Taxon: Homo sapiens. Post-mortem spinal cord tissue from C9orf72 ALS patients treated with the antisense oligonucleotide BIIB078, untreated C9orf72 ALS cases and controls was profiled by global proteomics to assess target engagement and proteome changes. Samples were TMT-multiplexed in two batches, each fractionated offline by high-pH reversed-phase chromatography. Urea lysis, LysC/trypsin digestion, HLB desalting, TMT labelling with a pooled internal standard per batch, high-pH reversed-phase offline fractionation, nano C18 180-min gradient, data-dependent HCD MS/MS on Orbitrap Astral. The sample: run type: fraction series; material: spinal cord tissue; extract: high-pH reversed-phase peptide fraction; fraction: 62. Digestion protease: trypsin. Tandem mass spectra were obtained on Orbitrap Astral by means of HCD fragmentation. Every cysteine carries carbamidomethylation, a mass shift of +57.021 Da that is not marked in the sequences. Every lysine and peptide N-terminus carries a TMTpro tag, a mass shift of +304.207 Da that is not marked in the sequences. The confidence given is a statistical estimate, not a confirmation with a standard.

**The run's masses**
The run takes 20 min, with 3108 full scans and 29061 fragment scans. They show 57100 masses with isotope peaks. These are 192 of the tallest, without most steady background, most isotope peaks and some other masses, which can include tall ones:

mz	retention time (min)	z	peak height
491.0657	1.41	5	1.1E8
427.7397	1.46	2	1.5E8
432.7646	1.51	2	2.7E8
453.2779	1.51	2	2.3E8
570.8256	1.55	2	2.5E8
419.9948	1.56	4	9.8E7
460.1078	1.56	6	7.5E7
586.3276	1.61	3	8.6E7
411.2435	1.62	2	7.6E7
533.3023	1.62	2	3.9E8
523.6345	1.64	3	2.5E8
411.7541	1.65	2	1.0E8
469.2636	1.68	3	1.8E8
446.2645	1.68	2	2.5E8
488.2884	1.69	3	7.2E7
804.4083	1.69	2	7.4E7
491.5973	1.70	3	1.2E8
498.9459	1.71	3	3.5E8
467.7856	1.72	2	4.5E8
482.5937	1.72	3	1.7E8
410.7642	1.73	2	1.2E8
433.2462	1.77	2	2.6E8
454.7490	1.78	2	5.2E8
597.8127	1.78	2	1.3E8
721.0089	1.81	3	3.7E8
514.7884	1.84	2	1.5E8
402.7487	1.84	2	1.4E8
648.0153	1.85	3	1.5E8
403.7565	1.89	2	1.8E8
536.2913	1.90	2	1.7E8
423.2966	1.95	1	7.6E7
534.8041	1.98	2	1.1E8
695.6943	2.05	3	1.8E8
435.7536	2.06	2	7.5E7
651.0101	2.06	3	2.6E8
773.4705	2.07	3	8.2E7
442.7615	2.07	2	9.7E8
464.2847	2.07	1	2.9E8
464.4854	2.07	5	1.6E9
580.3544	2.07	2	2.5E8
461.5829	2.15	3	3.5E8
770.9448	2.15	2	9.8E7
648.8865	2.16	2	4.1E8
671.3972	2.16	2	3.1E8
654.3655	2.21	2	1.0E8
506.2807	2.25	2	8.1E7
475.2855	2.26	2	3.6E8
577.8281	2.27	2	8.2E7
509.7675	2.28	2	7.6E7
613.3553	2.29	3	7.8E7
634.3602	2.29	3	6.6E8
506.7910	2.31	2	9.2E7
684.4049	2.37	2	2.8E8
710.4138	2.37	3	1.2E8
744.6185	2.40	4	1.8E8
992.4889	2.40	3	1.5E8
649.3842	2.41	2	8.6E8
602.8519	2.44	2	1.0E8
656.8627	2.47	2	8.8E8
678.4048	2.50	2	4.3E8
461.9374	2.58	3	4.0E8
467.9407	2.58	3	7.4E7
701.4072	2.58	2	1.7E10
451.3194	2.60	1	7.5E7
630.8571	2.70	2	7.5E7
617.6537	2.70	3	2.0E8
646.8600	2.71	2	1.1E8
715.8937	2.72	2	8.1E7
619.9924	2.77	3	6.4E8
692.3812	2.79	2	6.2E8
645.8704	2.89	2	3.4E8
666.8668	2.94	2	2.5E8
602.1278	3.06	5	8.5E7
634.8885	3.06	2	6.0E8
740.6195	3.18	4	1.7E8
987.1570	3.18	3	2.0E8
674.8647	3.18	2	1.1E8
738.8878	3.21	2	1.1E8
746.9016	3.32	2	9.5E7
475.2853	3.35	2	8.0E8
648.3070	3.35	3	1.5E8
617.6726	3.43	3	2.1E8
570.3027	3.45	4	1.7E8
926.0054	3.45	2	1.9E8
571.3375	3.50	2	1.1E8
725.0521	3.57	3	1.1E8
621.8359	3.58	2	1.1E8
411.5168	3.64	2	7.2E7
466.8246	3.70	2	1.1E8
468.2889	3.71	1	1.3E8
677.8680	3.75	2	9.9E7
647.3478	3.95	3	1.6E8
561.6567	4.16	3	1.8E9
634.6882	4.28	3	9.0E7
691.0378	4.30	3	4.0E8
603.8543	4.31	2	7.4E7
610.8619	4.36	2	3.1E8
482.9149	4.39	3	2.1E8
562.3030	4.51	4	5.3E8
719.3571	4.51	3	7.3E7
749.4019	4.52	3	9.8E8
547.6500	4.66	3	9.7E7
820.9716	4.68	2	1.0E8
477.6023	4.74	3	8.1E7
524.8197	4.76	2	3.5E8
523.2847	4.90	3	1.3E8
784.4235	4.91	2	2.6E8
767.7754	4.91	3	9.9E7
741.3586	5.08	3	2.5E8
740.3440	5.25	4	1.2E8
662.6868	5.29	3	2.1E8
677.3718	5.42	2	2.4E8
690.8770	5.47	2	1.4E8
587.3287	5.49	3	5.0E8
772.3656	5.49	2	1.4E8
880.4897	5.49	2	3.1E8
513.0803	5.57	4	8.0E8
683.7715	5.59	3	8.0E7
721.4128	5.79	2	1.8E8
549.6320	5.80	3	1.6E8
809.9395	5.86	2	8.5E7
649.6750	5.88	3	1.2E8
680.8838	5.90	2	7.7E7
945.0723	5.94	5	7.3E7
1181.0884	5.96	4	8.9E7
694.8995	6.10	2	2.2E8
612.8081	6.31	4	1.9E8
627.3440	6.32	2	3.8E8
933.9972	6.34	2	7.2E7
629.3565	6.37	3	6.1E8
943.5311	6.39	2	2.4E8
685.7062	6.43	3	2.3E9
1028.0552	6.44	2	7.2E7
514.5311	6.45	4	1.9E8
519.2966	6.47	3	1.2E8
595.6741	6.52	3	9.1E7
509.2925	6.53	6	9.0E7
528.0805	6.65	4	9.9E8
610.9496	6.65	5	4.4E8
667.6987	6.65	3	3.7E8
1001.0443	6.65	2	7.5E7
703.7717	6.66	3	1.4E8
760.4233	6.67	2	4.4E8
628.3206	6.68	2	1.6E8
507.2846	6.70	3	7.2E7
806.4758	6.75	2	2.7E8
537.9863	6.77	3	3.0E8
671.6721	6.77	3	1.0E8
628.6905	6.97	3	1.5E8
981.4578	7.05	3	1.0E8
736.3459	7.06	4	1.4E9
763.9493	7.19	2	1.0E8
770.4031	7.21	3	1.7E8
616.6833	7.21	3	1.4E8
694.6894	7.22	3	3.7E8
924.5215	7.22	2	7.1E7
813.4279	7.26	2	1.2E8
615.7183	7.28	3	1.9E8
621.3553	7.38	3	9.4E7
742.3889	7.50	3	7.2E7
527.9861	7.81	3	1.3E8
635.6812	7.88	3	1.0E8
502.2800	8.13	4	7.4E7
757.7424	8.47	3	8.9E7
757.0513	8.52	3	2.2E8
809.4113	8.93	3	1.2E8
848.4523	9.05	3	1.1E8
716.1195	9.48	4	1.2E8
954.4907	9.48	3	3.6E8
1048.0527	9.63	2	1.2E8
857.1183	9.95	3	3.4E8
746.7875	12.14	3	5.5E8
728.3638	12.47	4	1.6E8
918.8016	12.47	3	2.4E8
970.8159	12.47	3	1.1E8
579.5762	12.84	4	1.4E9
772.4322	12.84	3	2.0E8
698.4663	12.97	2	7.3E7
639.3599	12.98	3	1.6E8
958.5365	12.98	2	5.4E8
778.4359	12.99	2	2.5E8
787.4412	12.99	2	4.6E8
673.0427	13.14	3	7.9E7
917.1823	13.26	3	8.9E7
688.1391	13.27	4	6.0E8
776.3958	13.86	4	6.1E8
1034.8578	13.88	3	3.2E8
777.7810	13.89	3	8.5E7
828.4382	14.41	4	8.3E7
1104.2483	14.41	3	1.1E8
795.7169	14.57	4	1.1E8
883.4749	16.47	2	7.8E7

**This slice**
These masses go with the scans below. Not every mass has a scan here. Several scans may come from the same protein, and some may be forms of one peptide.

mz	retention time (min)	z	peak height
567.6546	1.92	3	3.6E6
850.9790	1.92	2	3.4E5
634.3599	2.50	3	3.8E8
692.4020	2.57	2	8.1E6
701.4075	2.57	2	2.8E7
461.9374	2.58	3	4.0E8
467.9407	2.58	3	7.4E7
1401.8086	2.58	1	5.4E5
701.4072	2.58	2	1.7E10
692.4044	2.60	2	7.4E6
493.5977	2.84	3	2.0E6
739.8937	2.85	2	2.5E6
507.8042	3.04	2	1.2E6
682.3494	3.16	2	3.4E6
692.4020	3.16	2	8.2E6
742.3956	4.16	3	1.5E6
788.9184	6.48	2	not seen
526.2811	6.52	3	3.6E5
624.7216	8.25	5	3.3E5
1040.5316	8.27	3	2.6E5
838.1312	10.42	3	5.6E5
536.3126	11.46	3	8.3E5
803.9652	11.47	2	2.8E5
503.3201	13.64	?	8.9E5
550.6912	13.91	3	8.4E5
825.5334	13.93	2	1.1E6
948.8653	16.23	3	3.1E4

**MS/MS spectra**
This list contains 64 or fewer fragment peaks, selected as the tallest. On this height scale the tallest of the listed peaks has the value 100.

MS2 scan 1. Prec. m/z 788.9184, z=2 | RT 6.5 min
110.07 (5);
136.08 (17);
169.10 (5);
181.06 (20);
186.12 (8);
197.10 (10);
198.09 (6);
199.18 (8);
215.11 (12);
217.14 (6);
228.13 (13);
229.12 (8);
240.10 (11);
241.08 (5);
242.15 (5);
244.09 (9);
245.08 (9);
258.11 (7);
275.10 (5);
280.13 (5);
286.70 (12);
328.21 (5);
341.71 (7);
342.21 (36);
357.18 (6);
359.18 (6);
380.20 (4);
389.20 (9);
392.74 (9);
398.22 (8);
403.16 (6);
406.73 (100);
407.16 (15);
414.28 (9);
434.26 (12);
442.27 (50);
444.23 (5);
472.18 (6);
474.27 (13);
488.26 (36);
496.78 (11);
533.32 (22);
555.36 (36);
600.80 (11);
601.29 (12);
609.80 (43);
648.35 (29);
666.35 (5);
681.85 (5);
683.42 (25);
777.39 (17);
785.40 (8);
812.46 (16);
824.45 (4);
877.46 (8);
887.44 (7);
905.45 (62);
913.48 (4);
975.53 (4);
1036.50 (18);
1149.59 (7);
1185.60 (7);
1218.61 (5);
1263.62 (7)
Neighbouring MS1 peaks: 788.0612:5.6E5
Matches:
#1 HLQEYQDLLN, 0.99
Source protein: Glial fibrillary acidic protein (GFAP, P14136)
Peak identities:
- b(1), 442.27
- b(2), 555.36
- b(3), 683.42
- b(4), 812.46
- b(5), 975.53
- b(5) 2+, 488.26
- b(7), 1218.61
- b(7) 2+, 609.80
- b(8) 2+, 666.35
- y(2)-H2O, 228.13
- y(2)-NH3, 229.12
- b(7)-H2O 2+, 600.80
- b(7)-NH3 2+, 601.29
- a(1), 414.28
- int(YQD), 407.16
- imm(H), 110.07
- imm(Y), 136.08

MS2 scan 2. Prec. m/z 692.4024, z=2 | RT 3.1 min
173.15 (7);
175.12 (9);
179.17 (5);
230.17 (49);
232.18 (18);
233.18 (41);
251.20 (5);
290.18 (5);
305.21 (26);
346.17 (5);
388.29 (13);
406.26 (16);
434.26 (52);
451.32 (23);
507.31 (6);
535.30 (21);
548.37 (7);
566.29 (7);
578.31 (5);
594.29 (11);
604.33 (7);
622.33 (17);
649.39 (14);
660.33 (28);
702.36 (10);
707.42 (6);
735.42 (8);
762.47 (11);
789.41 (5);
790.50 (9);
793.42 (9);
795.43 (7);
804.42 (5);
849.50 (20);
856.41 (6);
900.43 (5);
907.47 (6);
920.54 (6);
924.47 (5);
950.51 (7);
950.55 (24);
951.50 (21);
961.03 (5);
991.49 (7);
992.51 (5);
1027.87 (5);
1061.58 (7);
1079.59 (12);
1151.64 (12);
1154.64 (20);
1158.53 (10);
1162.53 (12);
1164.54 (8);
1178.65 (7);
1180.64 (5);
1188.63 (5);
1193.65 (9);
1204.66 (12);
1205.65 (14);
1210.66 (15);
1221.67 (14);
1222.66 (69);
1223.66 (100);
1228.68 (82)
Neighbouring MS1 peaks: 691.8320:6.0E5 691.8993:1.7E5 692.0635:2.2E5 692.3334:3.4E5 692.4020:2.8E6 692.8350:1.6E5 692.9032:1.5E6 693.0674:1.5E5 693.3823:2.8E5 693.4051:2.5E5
Matches:
#1 ETSLDT(-18.01)K, 0.60
#2 ETSLD(-18.01)TK, 0.30
The fragments leave the site open.
Source protein: Glial fibrillary acidic protein (GFAP, P14136)
Peak identities, assuming the first:
- y(1), 451.32
- y(3), 649.39
- y(4), 762.47
- y(5), 849.50
- y(6), 950.55
- b(1), 434.26
- b(2), 535.30
- b(3), 622.33
- b(4), 735.42
- b(3)-H2O, 604.33
- a(1), 406.26
- a(2), 507.31
- a(4), 707.42
- tag ion, 305.21

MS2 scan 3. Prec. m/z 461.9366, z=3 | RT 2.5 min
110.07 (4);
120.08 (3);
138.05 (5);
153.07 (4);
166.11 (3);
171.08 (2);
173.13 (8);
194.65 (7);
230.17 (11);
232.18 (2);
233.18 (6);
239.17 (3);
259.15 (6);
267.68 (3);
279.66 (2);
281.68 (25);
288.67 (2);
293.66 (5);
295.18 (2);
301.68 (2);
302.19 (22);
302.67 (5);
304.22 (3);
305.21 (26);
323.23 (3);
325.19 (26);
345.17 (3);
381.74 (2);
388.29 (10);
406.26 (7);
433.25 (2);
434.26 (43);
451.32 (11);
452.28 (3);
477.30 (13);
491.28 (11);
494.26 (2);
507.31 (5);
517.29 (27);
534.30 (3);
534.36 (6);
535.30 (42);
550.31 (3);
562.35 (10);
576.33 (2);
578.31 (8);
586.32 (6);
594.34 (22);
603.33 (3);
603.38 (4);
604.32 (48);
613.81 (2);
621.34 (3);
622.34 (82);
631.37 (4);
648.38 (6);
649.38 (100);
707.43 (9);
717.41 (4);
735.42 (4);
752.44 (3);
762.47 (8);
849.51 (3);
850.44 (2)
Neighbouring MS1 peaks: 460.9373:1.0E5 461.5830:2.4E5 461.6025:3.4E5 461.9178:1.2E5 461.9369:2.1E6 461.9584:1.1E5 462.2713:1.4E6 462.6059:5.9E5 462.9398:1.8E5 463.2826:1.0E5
Matches:
#1 ETSLDT(-18.01)K, 0.90
Source protein: Glial fibrillary acidic protein (GFAP, P14136)
Peak identities:
- y(1), 451.32
- y(2), 534.36
- y(2) 2+, 267.68
- y(3), 649.38
- y(3) 2+, 325.19
- y(4), 762.47
- y(4) 2+, 381.74
- y(5), 849.51
- b(1), 434.26
- b(2), 535.30
- b(3), 622.34
- b(4), 735.42
- b(5), 850.44
- y(3)-H2O, 631.37
- b(2)-H2O, 517.29
- b(3)-H2O, 604.32
- b(4)-H2O, 717.41
- a(1), 406.26
- a(2), 507.31
- a(3), 594.34
- a(4), 707.43
- tag ion, 305.21

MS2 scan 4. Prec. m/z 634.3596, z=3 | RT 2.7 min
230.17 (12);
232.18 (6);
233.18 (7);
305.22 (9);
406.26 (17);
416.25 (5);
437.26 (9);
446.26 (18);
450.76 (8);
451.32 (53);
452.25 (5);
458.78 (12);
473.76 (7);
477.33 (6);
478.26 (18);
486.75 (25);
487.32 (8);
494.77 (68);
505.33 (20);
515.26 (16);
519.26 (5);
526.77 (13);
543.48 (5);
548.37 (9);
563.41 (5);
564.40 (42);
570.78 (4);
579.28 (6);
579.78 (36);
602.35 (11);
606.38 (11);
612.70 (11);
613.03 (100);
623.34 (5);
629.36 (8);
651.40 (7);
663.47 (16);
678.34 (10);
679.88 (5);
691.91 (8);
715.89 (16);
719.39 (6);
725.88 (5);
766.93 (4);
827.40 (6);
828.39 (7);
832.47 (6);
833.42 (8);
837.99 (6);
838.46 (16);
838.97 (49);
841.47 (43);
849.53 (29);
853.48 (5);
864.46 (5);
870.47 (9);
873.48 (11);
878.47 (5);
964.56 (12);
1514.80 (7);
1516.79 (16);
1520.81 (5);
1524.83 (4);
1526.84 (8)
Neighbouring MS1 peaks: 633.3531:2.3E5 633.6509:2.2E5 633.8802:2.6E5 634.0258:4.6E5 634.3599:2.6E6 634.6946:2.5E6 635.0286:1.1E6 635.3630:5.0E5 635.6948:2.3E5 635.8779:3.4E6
Matches:
#1 TVEM(+15.99)RDGEVIK, 0.99
Source protein: Glial fibrillary acidic protein (GFAP, P14136)
Peak identities:
- y(1), 451.32
- y(2), 564.40
- y(3), 663.47
- y(5), 849.53
- y(6), 964.56
- b(1), 406.26
- b(2), 505.33
- b(6) 2+, 526.77
- b(10) 2+, 725.88
- b(2)-H2O, 487.32
- a(2), 477.33
- a(3), 606.38
- prec-CH4SO 3+, 613.03
- tag ion, 305.22

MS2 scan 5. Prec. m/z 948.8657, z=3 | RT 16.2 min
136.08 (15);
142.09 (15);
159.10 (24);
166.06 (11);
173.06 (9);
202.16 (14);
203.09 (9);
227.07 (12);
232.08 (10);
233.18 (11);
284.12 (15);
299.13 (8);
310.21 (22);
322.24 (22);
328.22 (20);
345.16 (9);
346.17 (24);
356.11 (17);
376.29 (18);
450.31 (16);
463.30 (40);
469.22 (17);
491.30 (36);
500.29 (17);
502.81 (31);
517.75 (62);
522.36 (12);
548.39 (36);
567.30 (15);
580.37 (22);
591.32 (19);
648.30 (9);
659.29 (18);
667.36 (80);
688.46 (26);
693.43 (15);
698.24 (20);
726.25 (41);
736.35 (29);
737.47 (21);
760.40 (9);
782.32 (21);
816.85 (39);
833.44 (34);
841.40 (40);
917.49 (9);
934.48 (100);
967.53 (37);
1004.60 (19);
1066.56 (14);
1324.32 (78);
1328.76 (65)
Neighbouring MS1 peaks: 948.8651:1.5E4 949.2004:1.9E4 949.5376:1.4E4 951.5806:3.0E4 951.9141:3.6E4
Matches: no reliable match

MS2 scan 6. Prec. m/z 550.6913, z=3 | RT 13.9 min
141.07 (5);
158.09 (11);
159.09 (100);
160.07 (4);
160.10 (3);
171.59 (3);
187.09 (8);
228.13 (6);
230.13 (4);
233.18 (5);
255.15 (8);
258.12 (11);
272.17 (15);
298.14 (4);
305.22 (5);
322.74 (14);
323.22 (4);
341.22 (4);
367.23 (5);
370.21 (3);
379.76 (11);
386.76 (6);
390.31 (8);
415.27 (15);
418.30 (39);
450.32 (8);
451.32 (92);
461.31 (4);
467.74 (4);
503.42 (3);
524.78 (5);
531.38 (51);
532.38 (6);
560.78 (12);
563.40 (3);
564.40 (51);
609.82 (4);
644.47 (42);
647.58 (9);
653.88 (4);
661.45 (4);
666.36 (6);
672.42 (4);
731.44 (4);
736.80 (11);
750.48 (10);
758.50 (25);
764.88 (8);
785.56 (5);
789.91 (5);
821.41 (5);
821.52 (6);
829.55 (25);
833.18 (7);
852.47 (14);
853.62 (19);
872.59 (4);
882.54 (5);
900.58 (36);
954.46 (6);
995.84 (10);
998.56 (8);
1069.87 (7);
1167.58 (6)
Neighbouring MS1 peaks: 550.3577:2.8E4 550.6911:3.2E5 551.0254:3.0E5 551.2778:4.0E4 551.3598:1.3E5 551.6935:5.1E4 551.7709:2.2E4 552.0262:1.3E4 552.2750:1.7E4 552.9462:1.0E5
Matches:
#1 ILLNAAWLK, 0.99
Source protein: Puromycin-sensitive aminopeptidase (NPEPPS, P55786)
Peak identities:
- y(1), 451.32
- y(2), 564.40
- y(3), 750.48
- y(4), 821.52
- b(1), 418.30
- b(2), 531.38
- b(3), 644.47
- b(4), 758.50
- b(5), 829.55
- b(6), 900.58
- y(3)-NH3 2+, 367.23
- a(1), 390.31
- a(6), 872.59
- int(LN), 228.13
- int(AW-CO), 230.13
- int(AW), 258.12
- int(LLN), 341.22
- int(LNAA), 370.21
- imm(W), 159.09

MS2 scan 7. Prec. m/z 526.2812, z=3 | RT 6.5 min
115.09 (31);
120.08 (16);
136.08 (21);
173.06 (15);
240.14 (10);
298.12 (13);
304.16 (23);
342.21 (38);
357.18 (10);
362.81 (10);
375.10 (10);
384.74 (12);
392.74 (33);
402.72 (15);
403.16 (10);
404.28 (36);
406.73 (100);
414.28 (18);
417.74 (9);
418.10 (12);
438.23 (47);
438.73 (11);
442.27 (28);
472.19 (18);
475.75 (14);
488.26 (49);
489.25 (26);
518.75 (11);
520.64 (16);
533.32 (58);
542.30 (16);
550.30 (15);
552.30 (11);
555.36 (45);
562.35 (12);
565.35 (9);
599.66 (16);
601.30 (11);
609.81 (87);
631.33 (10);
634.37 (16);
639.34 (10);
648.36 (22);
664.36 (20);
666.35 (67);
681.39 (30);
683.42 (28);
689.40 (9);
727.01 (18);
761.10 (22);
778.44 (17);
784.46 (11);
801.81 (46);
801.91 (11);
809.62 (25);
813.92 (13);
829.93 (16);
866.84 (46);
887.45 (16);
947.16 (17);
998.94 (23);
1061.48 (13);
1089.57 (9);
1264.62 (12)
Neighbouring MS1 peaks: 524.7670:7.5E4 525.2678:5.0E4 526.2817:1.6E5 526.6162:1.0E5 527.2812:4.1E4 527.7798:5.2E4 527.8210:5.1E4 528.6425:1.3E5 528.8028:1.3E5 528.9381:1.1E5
The same neutral mass as scan 1, in a different charge state and at about the same time. Shared peaks include that scan's b(1), b(2), b(3), b(5) 2+, b(7) 2+ and b(8) 2+.
Matches:
#1 HLQEYQDLLN, 0.99
Source protein: Glial fibrillary acidic protein (GFAP, P14136)
Peak identities:
- b(1), 442.27
- b(2), 555.36
- b(3), 683.42
- b(3) 2+, 342.21
- b(4) 2+, 406.73
- b(5) 2+, 488.26
- b(6) 2+, 552.30
- b(7) 2+, 609.81
- b(8) 2+, 666.35
- b(7)-NH3 2+, 601.30
- a(1), 414.28
- int(QDL), 357.18
- imm(Y), 136.08

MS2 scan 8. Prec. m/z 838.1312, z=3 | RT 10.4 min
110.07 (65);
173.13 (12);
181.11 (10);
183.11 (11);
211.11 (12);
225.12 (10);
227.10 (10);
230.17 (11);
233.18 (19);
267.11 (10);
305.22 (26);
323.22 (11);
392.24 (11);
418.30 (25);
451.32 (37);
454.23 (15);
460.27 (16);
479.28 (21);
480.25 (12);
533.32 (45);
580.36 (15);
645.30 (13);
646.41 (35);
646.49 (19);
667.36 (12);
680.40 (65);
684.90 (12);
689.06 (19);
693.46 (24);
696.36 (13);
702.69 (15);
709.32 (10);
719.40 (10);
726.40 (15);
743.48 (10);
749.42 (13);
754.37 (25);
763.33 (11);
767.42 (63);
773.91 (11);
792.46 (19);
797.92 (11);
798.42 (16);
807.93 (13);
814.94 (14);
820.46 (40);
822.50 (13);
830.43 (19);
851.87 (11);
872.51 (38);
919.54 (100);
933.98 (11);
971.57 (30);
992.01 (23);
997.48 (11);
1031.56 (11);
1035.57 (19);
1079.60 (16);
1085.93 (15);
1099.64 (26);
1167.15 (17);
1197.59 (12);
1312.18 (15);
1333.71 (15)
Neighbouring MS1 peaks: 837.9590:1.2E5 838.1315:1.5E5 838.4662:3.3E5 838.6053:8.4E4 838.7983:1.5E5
Matches:
#1 IDLPEVQIEHDPELEK, 0.99
Source protein: Zinc finger protein 638 (ZNF638, Q14966)
Peak identities:
- y(1), 451.32
- y(2), 580.36
- y(3), 693.46
- y(4), 822.50
- y(5), 919.54
- y(5) 2+, 460.27
- y(13) 2+, 933.98
- b(1), 418.30
- b(2), 533.32
- b(3), 646.41
- b(4), 743.48
- b(5), 872.51
- b(6), 971.57
- b(7), 1099.64
- b(15) 2+, 1031.56
- int(PEVQ), 454.23
- int(PEVQIE), 696.36
- imm(H), 110.07
- tag ion, 305.22

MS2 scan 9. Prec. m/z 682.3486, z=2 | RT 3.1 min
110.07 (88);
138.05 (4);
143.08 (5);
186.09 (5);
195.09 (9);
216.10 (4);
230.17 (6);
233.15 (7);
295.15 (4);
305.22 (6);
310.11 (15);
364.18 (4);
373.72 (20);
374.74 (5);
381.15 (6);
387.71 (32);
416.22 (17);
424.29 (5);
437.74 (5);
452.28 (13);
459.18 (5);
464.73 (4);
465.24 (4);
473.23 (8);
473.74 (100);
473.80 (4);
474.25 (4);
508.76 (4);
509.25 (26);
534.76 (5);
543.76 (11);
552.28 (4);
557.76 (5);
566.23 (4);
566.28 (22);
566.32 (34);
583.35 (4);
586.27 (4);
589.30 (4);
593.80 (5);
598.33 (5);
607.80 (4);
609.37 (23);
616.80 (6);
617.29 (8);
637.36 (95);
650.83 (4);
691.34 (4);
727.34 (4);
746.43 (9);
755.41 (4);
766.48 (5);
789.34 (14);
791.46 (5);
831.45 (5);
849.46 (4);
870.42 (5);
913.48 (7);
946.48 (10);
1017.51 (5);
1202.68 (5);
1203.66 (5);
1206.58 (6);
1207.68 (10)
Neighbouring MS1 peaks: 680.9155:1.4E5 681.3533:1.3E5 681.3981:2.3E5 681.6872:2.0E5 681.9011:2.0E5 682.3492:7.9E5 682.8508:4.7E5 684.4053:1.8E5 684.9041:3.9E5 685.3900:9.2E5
Matches:
#1 FNAHGDANTI, 0.99
Source protein: Galectin-1 (LGALS1, P09382)
Peak identities:
- y(2), 233.15
- y(7), 727.34
- b(1), 452.28
- b(2), 566.32
- b(3), 637.36
- b(5), 831.45
- b(5) 2+, 416.22
- b(6) 2+, 473.74
- b(7), 1017.51
- b(7) 2+, 509.25
- b(8) 2+, 566.28
- b(9) 2+, 616.80
- b(6)-H2O 2+, 464.73
- b(8)-NH3 2+, 557.76
- b(9)-H2O 2+, 607.80
- a(1), 424.29
- a(3), 609.37
- int(NA), 186.09
- int(HG), 195.09
- int(NT), 216.10
- int(HGD), 310.11
- int(AHGD), 381.15
- imm(H), 110.07
- tag ion, 305.22

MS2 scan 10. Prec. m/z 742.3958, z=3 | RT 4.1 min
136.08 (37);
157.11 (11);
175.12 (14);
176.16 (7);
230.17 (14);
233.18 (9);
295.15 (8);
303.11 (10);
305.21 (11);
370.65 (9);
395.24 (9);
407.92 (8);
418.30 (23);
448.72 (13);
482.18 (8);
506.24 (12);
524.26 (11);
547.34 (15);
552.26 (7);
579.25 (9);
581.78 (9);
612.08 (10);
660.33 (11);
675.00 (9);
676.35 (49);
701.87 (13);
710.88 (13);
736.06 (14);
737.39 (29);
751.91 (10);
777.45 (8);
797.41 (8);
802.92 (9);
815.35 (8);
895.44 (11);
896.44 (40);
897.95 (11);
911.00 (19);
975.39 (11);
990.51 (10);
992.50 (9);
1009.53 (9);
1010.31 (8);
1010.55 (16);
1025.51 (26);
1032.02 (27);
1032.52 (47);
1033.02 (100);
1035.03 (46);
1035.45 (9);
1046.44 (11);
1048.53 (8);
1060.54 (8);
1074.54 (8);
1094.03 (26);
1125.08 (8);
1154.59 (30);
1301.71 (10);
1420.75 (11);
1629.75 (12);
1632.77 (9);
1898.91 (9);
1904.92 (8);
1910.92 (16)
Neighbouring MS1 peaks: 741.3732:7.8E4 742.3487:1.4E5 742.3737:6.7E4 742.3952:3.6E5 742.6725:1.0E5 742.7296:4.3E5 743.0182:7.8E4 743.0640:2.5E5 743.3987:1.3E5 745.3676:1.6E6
Matches:
#1 LEEEGQS(-18.01)LKDEMAR, 0.25
#2 LEEEGQSLKD(-18.01)EMAR, 0.15
The fragments leave the site open.
Source protein: Glial fibrillary acidic protein (GFAP, P14136), if the peptide is right
Peak identities, assuming the first:
- y(1), 175.12
- y(4), 506.24
- y(10), 1420.75
- y(10) 2+, 710.88
- b(1), 418.30
- b(2), 547.34
- b(6), 990.51
- y(1)-H2O, 157.11
- y(10)-H2O 2+, 701.87
- y(13)-H2O 2+, 895.44
- b(8)-H2O, 1154.59
- tag ion, 305.21

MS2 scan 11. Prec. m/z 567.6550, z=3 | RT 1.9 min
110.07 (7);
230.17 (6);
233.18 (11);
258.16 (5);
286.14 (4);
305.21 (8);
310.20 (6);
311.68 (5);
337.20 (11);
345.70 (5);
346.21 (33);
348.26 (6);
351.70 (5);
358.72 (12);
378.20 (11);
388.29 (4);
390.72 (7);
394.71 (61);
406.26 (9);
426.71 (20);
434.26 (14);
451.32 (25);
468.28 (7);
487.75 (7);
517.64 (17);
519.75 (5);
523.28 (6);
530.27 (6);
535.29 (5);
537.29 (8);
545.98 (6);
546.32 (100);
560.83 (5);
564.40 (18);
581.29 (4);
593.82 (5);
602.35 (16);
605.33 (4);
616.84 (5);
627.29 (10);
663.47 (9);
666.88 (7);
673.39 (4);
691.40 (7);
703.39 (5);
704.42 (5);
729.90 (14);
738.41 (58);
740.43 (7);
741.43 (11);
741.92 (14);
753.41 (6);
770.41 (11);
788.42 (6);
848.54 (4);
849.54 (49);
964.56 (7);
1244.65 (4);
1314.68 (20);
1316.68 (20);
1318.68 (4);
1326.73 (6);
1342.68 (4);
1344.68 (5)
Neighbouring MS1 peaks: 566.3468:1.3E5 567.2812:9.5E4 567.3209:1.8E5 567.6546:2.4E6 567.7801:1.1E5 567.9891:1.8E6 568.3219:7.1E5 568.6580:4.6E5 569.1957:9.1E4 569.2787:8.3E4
Against scan 4, the neutral mass is about 200.11 Da lighter. Shared peaks include that scan's y(1), y(2), y(3), y(5) and y(6). Moved by the same mass, divided by the ion's charge: scan 4's b(6) 2+ to 426.71 (b(4) 2+ here).
Matches:
#1 EM(+15.99)RDGEVIK, 0.99
Source protein: Glial fibrillary acidic protein (GFAP, P14136)
Peak identities:
- y(1), 451.32
- y(2), 564.40
- y(3), 663.47
- y(5), 849.54
- y(6), 964.56
- y(7) 2+, 560.83
- b(1), 434.26
- b(2), 581.29
- b(4) 2+, 426.71
- b(6) 2+, 519.75
- b(3)-CH4SO, 673.39
- b(4)-CH4SO, 788.42
- a(1), 406.26
- prec-CH4SO 3+, 546.32
- int(GEV), 286.14
- tag ion, 305.21

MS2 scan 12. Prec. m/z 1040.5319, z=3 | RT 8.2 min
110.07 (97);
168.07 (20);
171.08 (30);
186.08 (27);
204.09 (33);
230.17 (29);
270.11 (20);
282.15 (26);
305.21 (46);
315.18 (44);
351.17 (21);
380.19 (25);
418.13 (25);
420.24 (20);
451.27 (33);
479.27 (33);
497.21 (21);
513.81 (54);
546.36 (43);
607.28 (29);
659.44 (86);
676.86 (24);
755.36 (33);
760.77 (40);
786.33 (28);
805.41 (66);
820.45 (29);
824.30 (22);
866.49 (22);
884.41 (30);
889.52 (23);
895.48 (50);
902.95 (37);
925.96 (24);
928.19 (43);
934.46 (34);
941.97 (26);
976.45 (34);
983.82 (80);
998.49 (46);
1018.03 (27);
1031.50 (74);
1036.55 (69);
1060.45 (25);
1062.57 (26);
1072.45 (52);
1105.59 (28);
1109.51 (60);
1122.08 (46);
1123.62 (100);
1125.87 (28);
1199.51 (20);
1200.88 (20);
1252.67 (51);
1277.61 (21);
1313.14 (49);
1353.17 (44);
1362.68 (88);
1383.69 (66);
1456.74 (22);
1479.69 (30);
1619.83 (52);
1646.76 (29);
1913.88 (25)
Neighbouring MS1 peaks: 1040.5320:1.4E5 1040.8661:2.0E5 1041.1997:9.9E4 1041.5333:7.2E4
Matches:
#1 IQIPEEYEGHHVMEPPVITEQSPR, 0.75
Source protein: Neural cell adhesion molecule L1 (L1CAM, P32004), if the peptide is right
Peak identities:
- y(10), 1123.62
- y(11), 1252.67
- y(12), 1383.69
- y(14), 1619.83
- b(2), 546.36
- b(3), 659.44
- b(13) 2+, 934.46
- y(10)-H2O, 1105.59
- y(19)-NH3 2+, 1109.51
- b(13)-NH3 2+, 925.96
- imm(H), 110.07
- tag ion, 305.21

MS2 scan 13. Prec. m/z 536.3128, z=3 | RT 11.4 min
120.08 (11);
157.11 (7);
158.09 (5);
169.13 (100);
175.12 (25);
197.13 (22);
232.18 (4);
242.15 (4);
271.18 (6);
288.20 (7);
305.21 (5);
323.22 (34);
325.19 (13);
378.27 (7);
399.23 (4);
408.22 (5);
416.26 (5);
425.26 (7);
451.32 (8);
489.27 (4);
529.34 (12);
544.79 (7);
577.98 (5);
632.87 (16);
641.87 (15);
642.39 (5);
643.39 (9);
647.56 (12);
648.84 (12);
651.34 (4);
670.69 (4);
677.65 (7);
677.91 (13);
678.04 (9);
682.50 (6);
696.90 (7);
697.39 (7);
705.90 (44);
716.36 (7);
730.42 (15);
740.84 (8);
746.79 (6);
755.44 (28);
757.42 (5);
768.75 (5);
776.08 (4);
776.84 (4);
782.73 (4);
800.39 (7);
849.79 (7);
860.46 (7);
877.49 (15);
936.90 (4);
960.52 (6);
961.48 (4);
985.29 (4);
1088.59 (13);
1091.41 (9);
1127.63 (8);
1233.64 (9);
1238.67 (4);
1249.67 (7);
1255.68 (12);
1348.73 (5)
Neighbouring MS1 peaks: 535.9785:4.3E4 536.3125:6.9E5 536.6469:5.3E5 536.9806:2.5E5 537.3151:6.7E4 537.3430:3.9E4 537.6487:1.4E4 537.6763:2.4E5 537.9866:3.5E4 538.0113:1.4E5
Matches:
#1 PVQTFSNLQIR, 0.99
Source protein: Glial fibrillary acidic protein (GFAP, P14136)
Peak identities:
- y(1), 175.12
- y(2), 288.20
- y(3), 416.26
- y(4), 529.34
- y(5), 643.39
- y(6), 730.42
- y(7), 877.49
- y(1)-H2O, 157.11
- y(1)-NH3, 158.09
- y(2)-NH3, 271.18
- y(3)-NH3, 399.23
- y(7)-NH3, 860.46
- y(8)-H2O, 960.52
- y(9)-H2O, 1088.59
- y(9)-H2O 2+, 544.79
- imm(F), 120.08
- tag ion, 305.21

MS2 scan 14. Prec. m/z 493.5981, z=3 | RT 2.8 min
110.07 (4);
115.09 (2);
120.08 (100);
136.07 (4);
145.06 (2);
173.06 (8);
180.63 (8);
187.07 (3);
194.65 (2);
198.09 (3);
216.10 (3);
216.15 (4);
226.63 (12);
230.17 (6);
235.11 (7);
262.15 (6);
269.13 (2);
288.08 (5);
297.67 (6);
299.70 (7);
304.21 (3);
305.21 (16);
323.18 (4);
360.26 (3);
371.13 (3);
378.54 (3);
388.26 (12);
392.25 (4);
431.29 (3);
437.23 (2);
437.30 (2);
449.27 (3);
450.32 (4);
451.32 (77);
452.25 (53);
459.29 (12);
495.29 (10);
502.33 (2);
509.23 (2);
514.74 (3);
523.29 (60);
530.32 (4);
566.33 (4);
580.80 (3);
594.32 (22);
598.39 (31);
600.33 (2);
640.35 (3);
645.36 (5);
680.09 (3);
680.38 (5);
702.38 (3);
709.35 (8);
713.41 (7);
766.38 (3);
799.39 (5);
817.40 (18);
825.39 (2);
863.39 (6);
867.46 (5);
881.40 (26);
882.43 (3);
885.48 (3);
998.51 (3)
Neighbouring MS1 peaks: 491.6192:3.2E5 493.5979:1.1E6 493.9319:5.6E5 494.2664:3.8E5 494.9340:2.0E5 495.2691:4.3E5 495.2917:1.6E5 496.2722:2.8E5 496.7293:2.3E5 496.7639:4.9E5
Matches:
#1 M(+15.99)AADGDFK, 0.99
Source protein: Galectin-1 (LGALS1, P09382)
Peak identities:
- y(1), 451.32
- y(2), 598.39
- y(2) 2+, 299.70
- y(3), 713.41
- b(1), 452.25
- b(2), 523.29
- b(3), 594.32
- b(4), 709.35
- b(5), 766.38
- b(6), 881.40
- y(5)-H2O, 867.46
- b(2)-CH4SO, 459.29
- b(3)-CH4SO, 530.32
- b(5)-CH4SO, 702.38
- b(6)-CH4SO, 817.40
- b(6)-H2O, 863.39
- a(2), 495.29
- a(3), 566.33
- int(DG-CO), 145.06
- int(DG), 173.06
- int(AD), 187.07
- int(DGD), 288.08
- imm(F), 120.08
- tag ion, 305.21

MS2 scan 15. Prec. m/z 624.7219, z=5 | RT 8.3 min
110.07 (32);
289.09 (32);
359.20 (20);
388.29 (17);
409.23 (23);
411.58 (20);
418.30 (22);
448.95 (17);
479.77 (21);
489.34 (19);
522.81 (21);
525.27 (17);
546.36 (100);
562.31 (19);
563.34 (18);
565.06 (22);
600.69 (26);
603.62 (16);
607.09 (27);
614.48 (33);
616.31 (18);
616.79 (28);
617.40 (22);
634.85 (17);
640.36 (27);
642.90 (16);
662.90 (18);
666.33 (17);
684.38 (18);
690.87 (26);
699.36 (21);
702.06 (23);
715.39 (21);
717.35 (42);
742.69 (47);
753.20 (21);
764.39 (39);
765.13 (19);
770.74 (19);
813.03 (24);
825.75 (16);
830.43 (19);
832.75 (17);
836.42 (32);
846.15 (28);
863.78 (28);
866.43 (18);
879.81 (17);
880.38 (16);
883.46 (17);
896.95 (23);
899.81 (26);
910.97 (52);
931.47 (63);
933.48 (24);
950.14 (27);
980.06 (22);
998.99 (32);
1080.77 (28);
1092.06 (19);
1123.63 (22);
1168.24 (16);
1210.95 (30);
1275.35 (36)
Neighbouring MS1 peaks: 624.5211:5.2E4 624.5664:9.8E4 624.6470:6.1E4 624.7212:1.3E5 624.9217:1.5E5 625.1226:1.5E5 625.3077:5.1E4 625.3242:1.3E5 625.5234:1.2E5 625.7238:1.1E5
Matches:
#1 IQIPEEYEGHHVMEPPVITEQSPR, 0.65
Source protein: Neural cell adhesion molecule L1 (L1CAM, P32004), if the peptide is right
Peak identities:
- y(3), 359.20
- y(5), 616.31
- y(6), 717.35
- y(7), 830.43
- y(10) 2+, 562.31
- b(1), 418.30
- b(2), 546.36
- b(14) 2+, 998.99
- b(14) 3+, 666.33
- b(22) 3+, 950.14
- imm(H), 110.07

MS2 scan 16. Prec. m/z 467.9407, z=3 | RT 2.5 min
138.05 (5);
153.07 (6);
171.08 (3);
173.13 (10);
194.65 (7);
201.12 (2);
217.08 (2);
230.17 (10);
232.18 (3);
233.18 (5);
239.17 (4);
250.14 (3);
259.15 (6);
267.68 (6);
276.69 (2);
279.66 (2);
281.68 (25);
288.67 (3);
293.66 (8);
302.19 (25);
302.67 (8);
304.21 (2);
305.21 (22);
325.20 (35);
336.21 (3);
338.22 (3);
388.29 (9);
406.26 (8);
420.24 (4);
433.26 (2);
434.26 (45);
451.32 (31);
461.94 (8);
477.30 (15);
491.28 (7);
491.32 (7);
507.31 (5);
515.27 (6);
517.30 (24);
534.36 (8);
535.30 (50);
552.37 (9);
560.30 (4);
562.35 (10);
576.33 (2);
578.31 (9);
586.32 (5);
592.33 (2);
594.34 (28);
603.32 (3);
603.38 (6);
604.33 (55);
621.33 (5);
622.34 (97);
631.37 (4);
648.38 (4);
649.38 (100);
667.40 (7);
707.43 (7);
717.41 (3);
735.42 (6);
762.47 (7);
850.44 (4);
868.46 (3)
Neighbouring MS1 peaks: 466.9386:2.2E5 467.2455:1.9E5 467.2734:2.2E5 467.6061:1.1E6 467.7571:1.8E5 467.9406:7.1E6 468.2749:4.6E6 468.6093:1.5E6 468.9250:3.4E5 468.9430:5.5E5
Against scan 3, the neutral mass is about 18.01 Da heavier. Recurring here: scan 3's b(1), b(2), b(3), b(4), b(5) and y(1). Shifted by that mass, divided by the ion's charge: scan 3's y(2) to 552.37, y(2) 2+ to 276.69, y(3) to 667.40.
Matches:
#1 ETSLDTK, 0.99
Source protein: Glial fibrillary acidic protein (GFAP, P14136)
Peak identities:
- y(1), 451.32
- y(2), 552.37
- y(2) 2+, 276.69
- y(3), 667.40
- b(1), 434.26
- b(2), 535.30
- b(3), 622.34
- b(4), 735.42
- b(5), 850.44
- y(2)-H2O, 534.36
- y(2)-H2O 2+, 267.68
- y(3)-H2O, 649.38
- y(3)-H2O 2+, 325.20
- y(4)-H2O, 762.47
- b(2)-H2O, 517.30
- b(3)-H2O, 604.33
- b(4)-H2O, 717.41
- a(1), 406.26
- a(2), 507.31
- a(3), 594.34
- a(4), 707.43
- prec-H2O 3+, 461.94
- int(SL-CO), 173.13
- int(SL), 201.12
- int(DT), 217.08
- tag ion, 305.21

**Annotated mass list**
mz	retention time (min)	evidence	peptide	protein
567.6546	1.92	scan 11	EM(+15.99)RDGEVIK	GFAP
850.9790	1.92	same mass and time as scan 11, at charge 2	EM(+15.99)RDGEVIK	GFAP
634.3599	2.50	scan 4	TVEM(+15.99)RDGEVIK	GFAP
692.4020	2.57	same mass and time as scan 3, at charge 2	ETSLDT(-18.01)K	GFAP
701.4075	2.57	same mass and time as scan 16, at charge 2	ETSLDTK	GFAP
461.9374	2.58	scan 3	ETSLDT(-18.01)K	GFAP
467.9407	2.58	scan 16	ETSLDTK	GFAP
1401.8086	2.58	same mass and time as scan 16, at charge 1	ETSLDTK	GFAP
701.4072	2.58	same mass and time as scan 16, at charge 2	ETSLDTK	GFAP
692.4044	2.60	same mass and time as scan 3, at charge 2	ETSLDT(-18.01)K	GFAP
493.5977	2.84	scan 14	M(+15.99)AADGDFK	LGALS1
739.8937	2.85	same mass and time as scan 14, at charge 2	M(+15.99)AADGDFK	LGALS1
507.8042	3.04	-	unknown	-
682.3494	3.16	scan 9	FNAHGDANTI	LGALS1
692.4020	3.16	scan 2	ETSLDT(-18.01)K (site uncertain)	GFAP
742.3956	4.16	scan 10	LEEEGQS(-18.01)LKDEMAR (only a guess)	GFAP, if the peptide is right
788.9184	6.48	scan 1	HLQEYQDLLN	GFAP
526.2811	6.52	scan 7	HLQEYQDLLN	GFAP
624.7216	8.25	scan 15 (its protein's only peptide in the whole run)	IQIPEEYEGHHVMEPPVITEQSPR (uncertain)	L1CAM, if the peptide is right (rests on one peptide)
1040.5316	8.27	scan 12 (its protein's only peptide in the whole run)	IQIPEEYEGHHVMEPPVITEQSPR (uncertain)	L1CAM, if the peptide is right (rests on one peptide)
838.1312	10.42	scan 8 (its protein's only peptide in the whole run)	IDLPEVQIEHDPELEK	ZNF638 (rests on one peptide)
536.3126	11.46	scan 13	PVQTFSNLQIR	GFAP
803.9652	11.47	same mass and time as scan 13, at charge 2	PVQTFSNLQIR	GFAP
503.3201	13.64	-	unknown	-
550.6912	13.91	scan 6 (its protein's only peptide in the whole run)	ILLNAAWLK	NPEPPS (rests on one peptide)
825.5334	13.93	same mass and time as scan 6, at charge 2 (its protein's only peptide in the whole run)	ILLNAAWLK	NPEPPS (rests on one peptide)
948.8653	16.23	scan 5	unknown	-

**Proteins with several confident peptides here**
- Scans 1, 2, 3, 4, 7, 11, 13 and 16: 5 peptides of Glial fibrillary acidic protein (GFAP, P14136). These scans cover residues 345-354, 380-397 and 412-422 of its 432 residues. Scan 10 may belong here too.
- Scans 9 and 14: 2 peptides of Galectin-1 (LGALS1, P09382). These scans cover residues 50-59 and 121-128 of its 135 residues.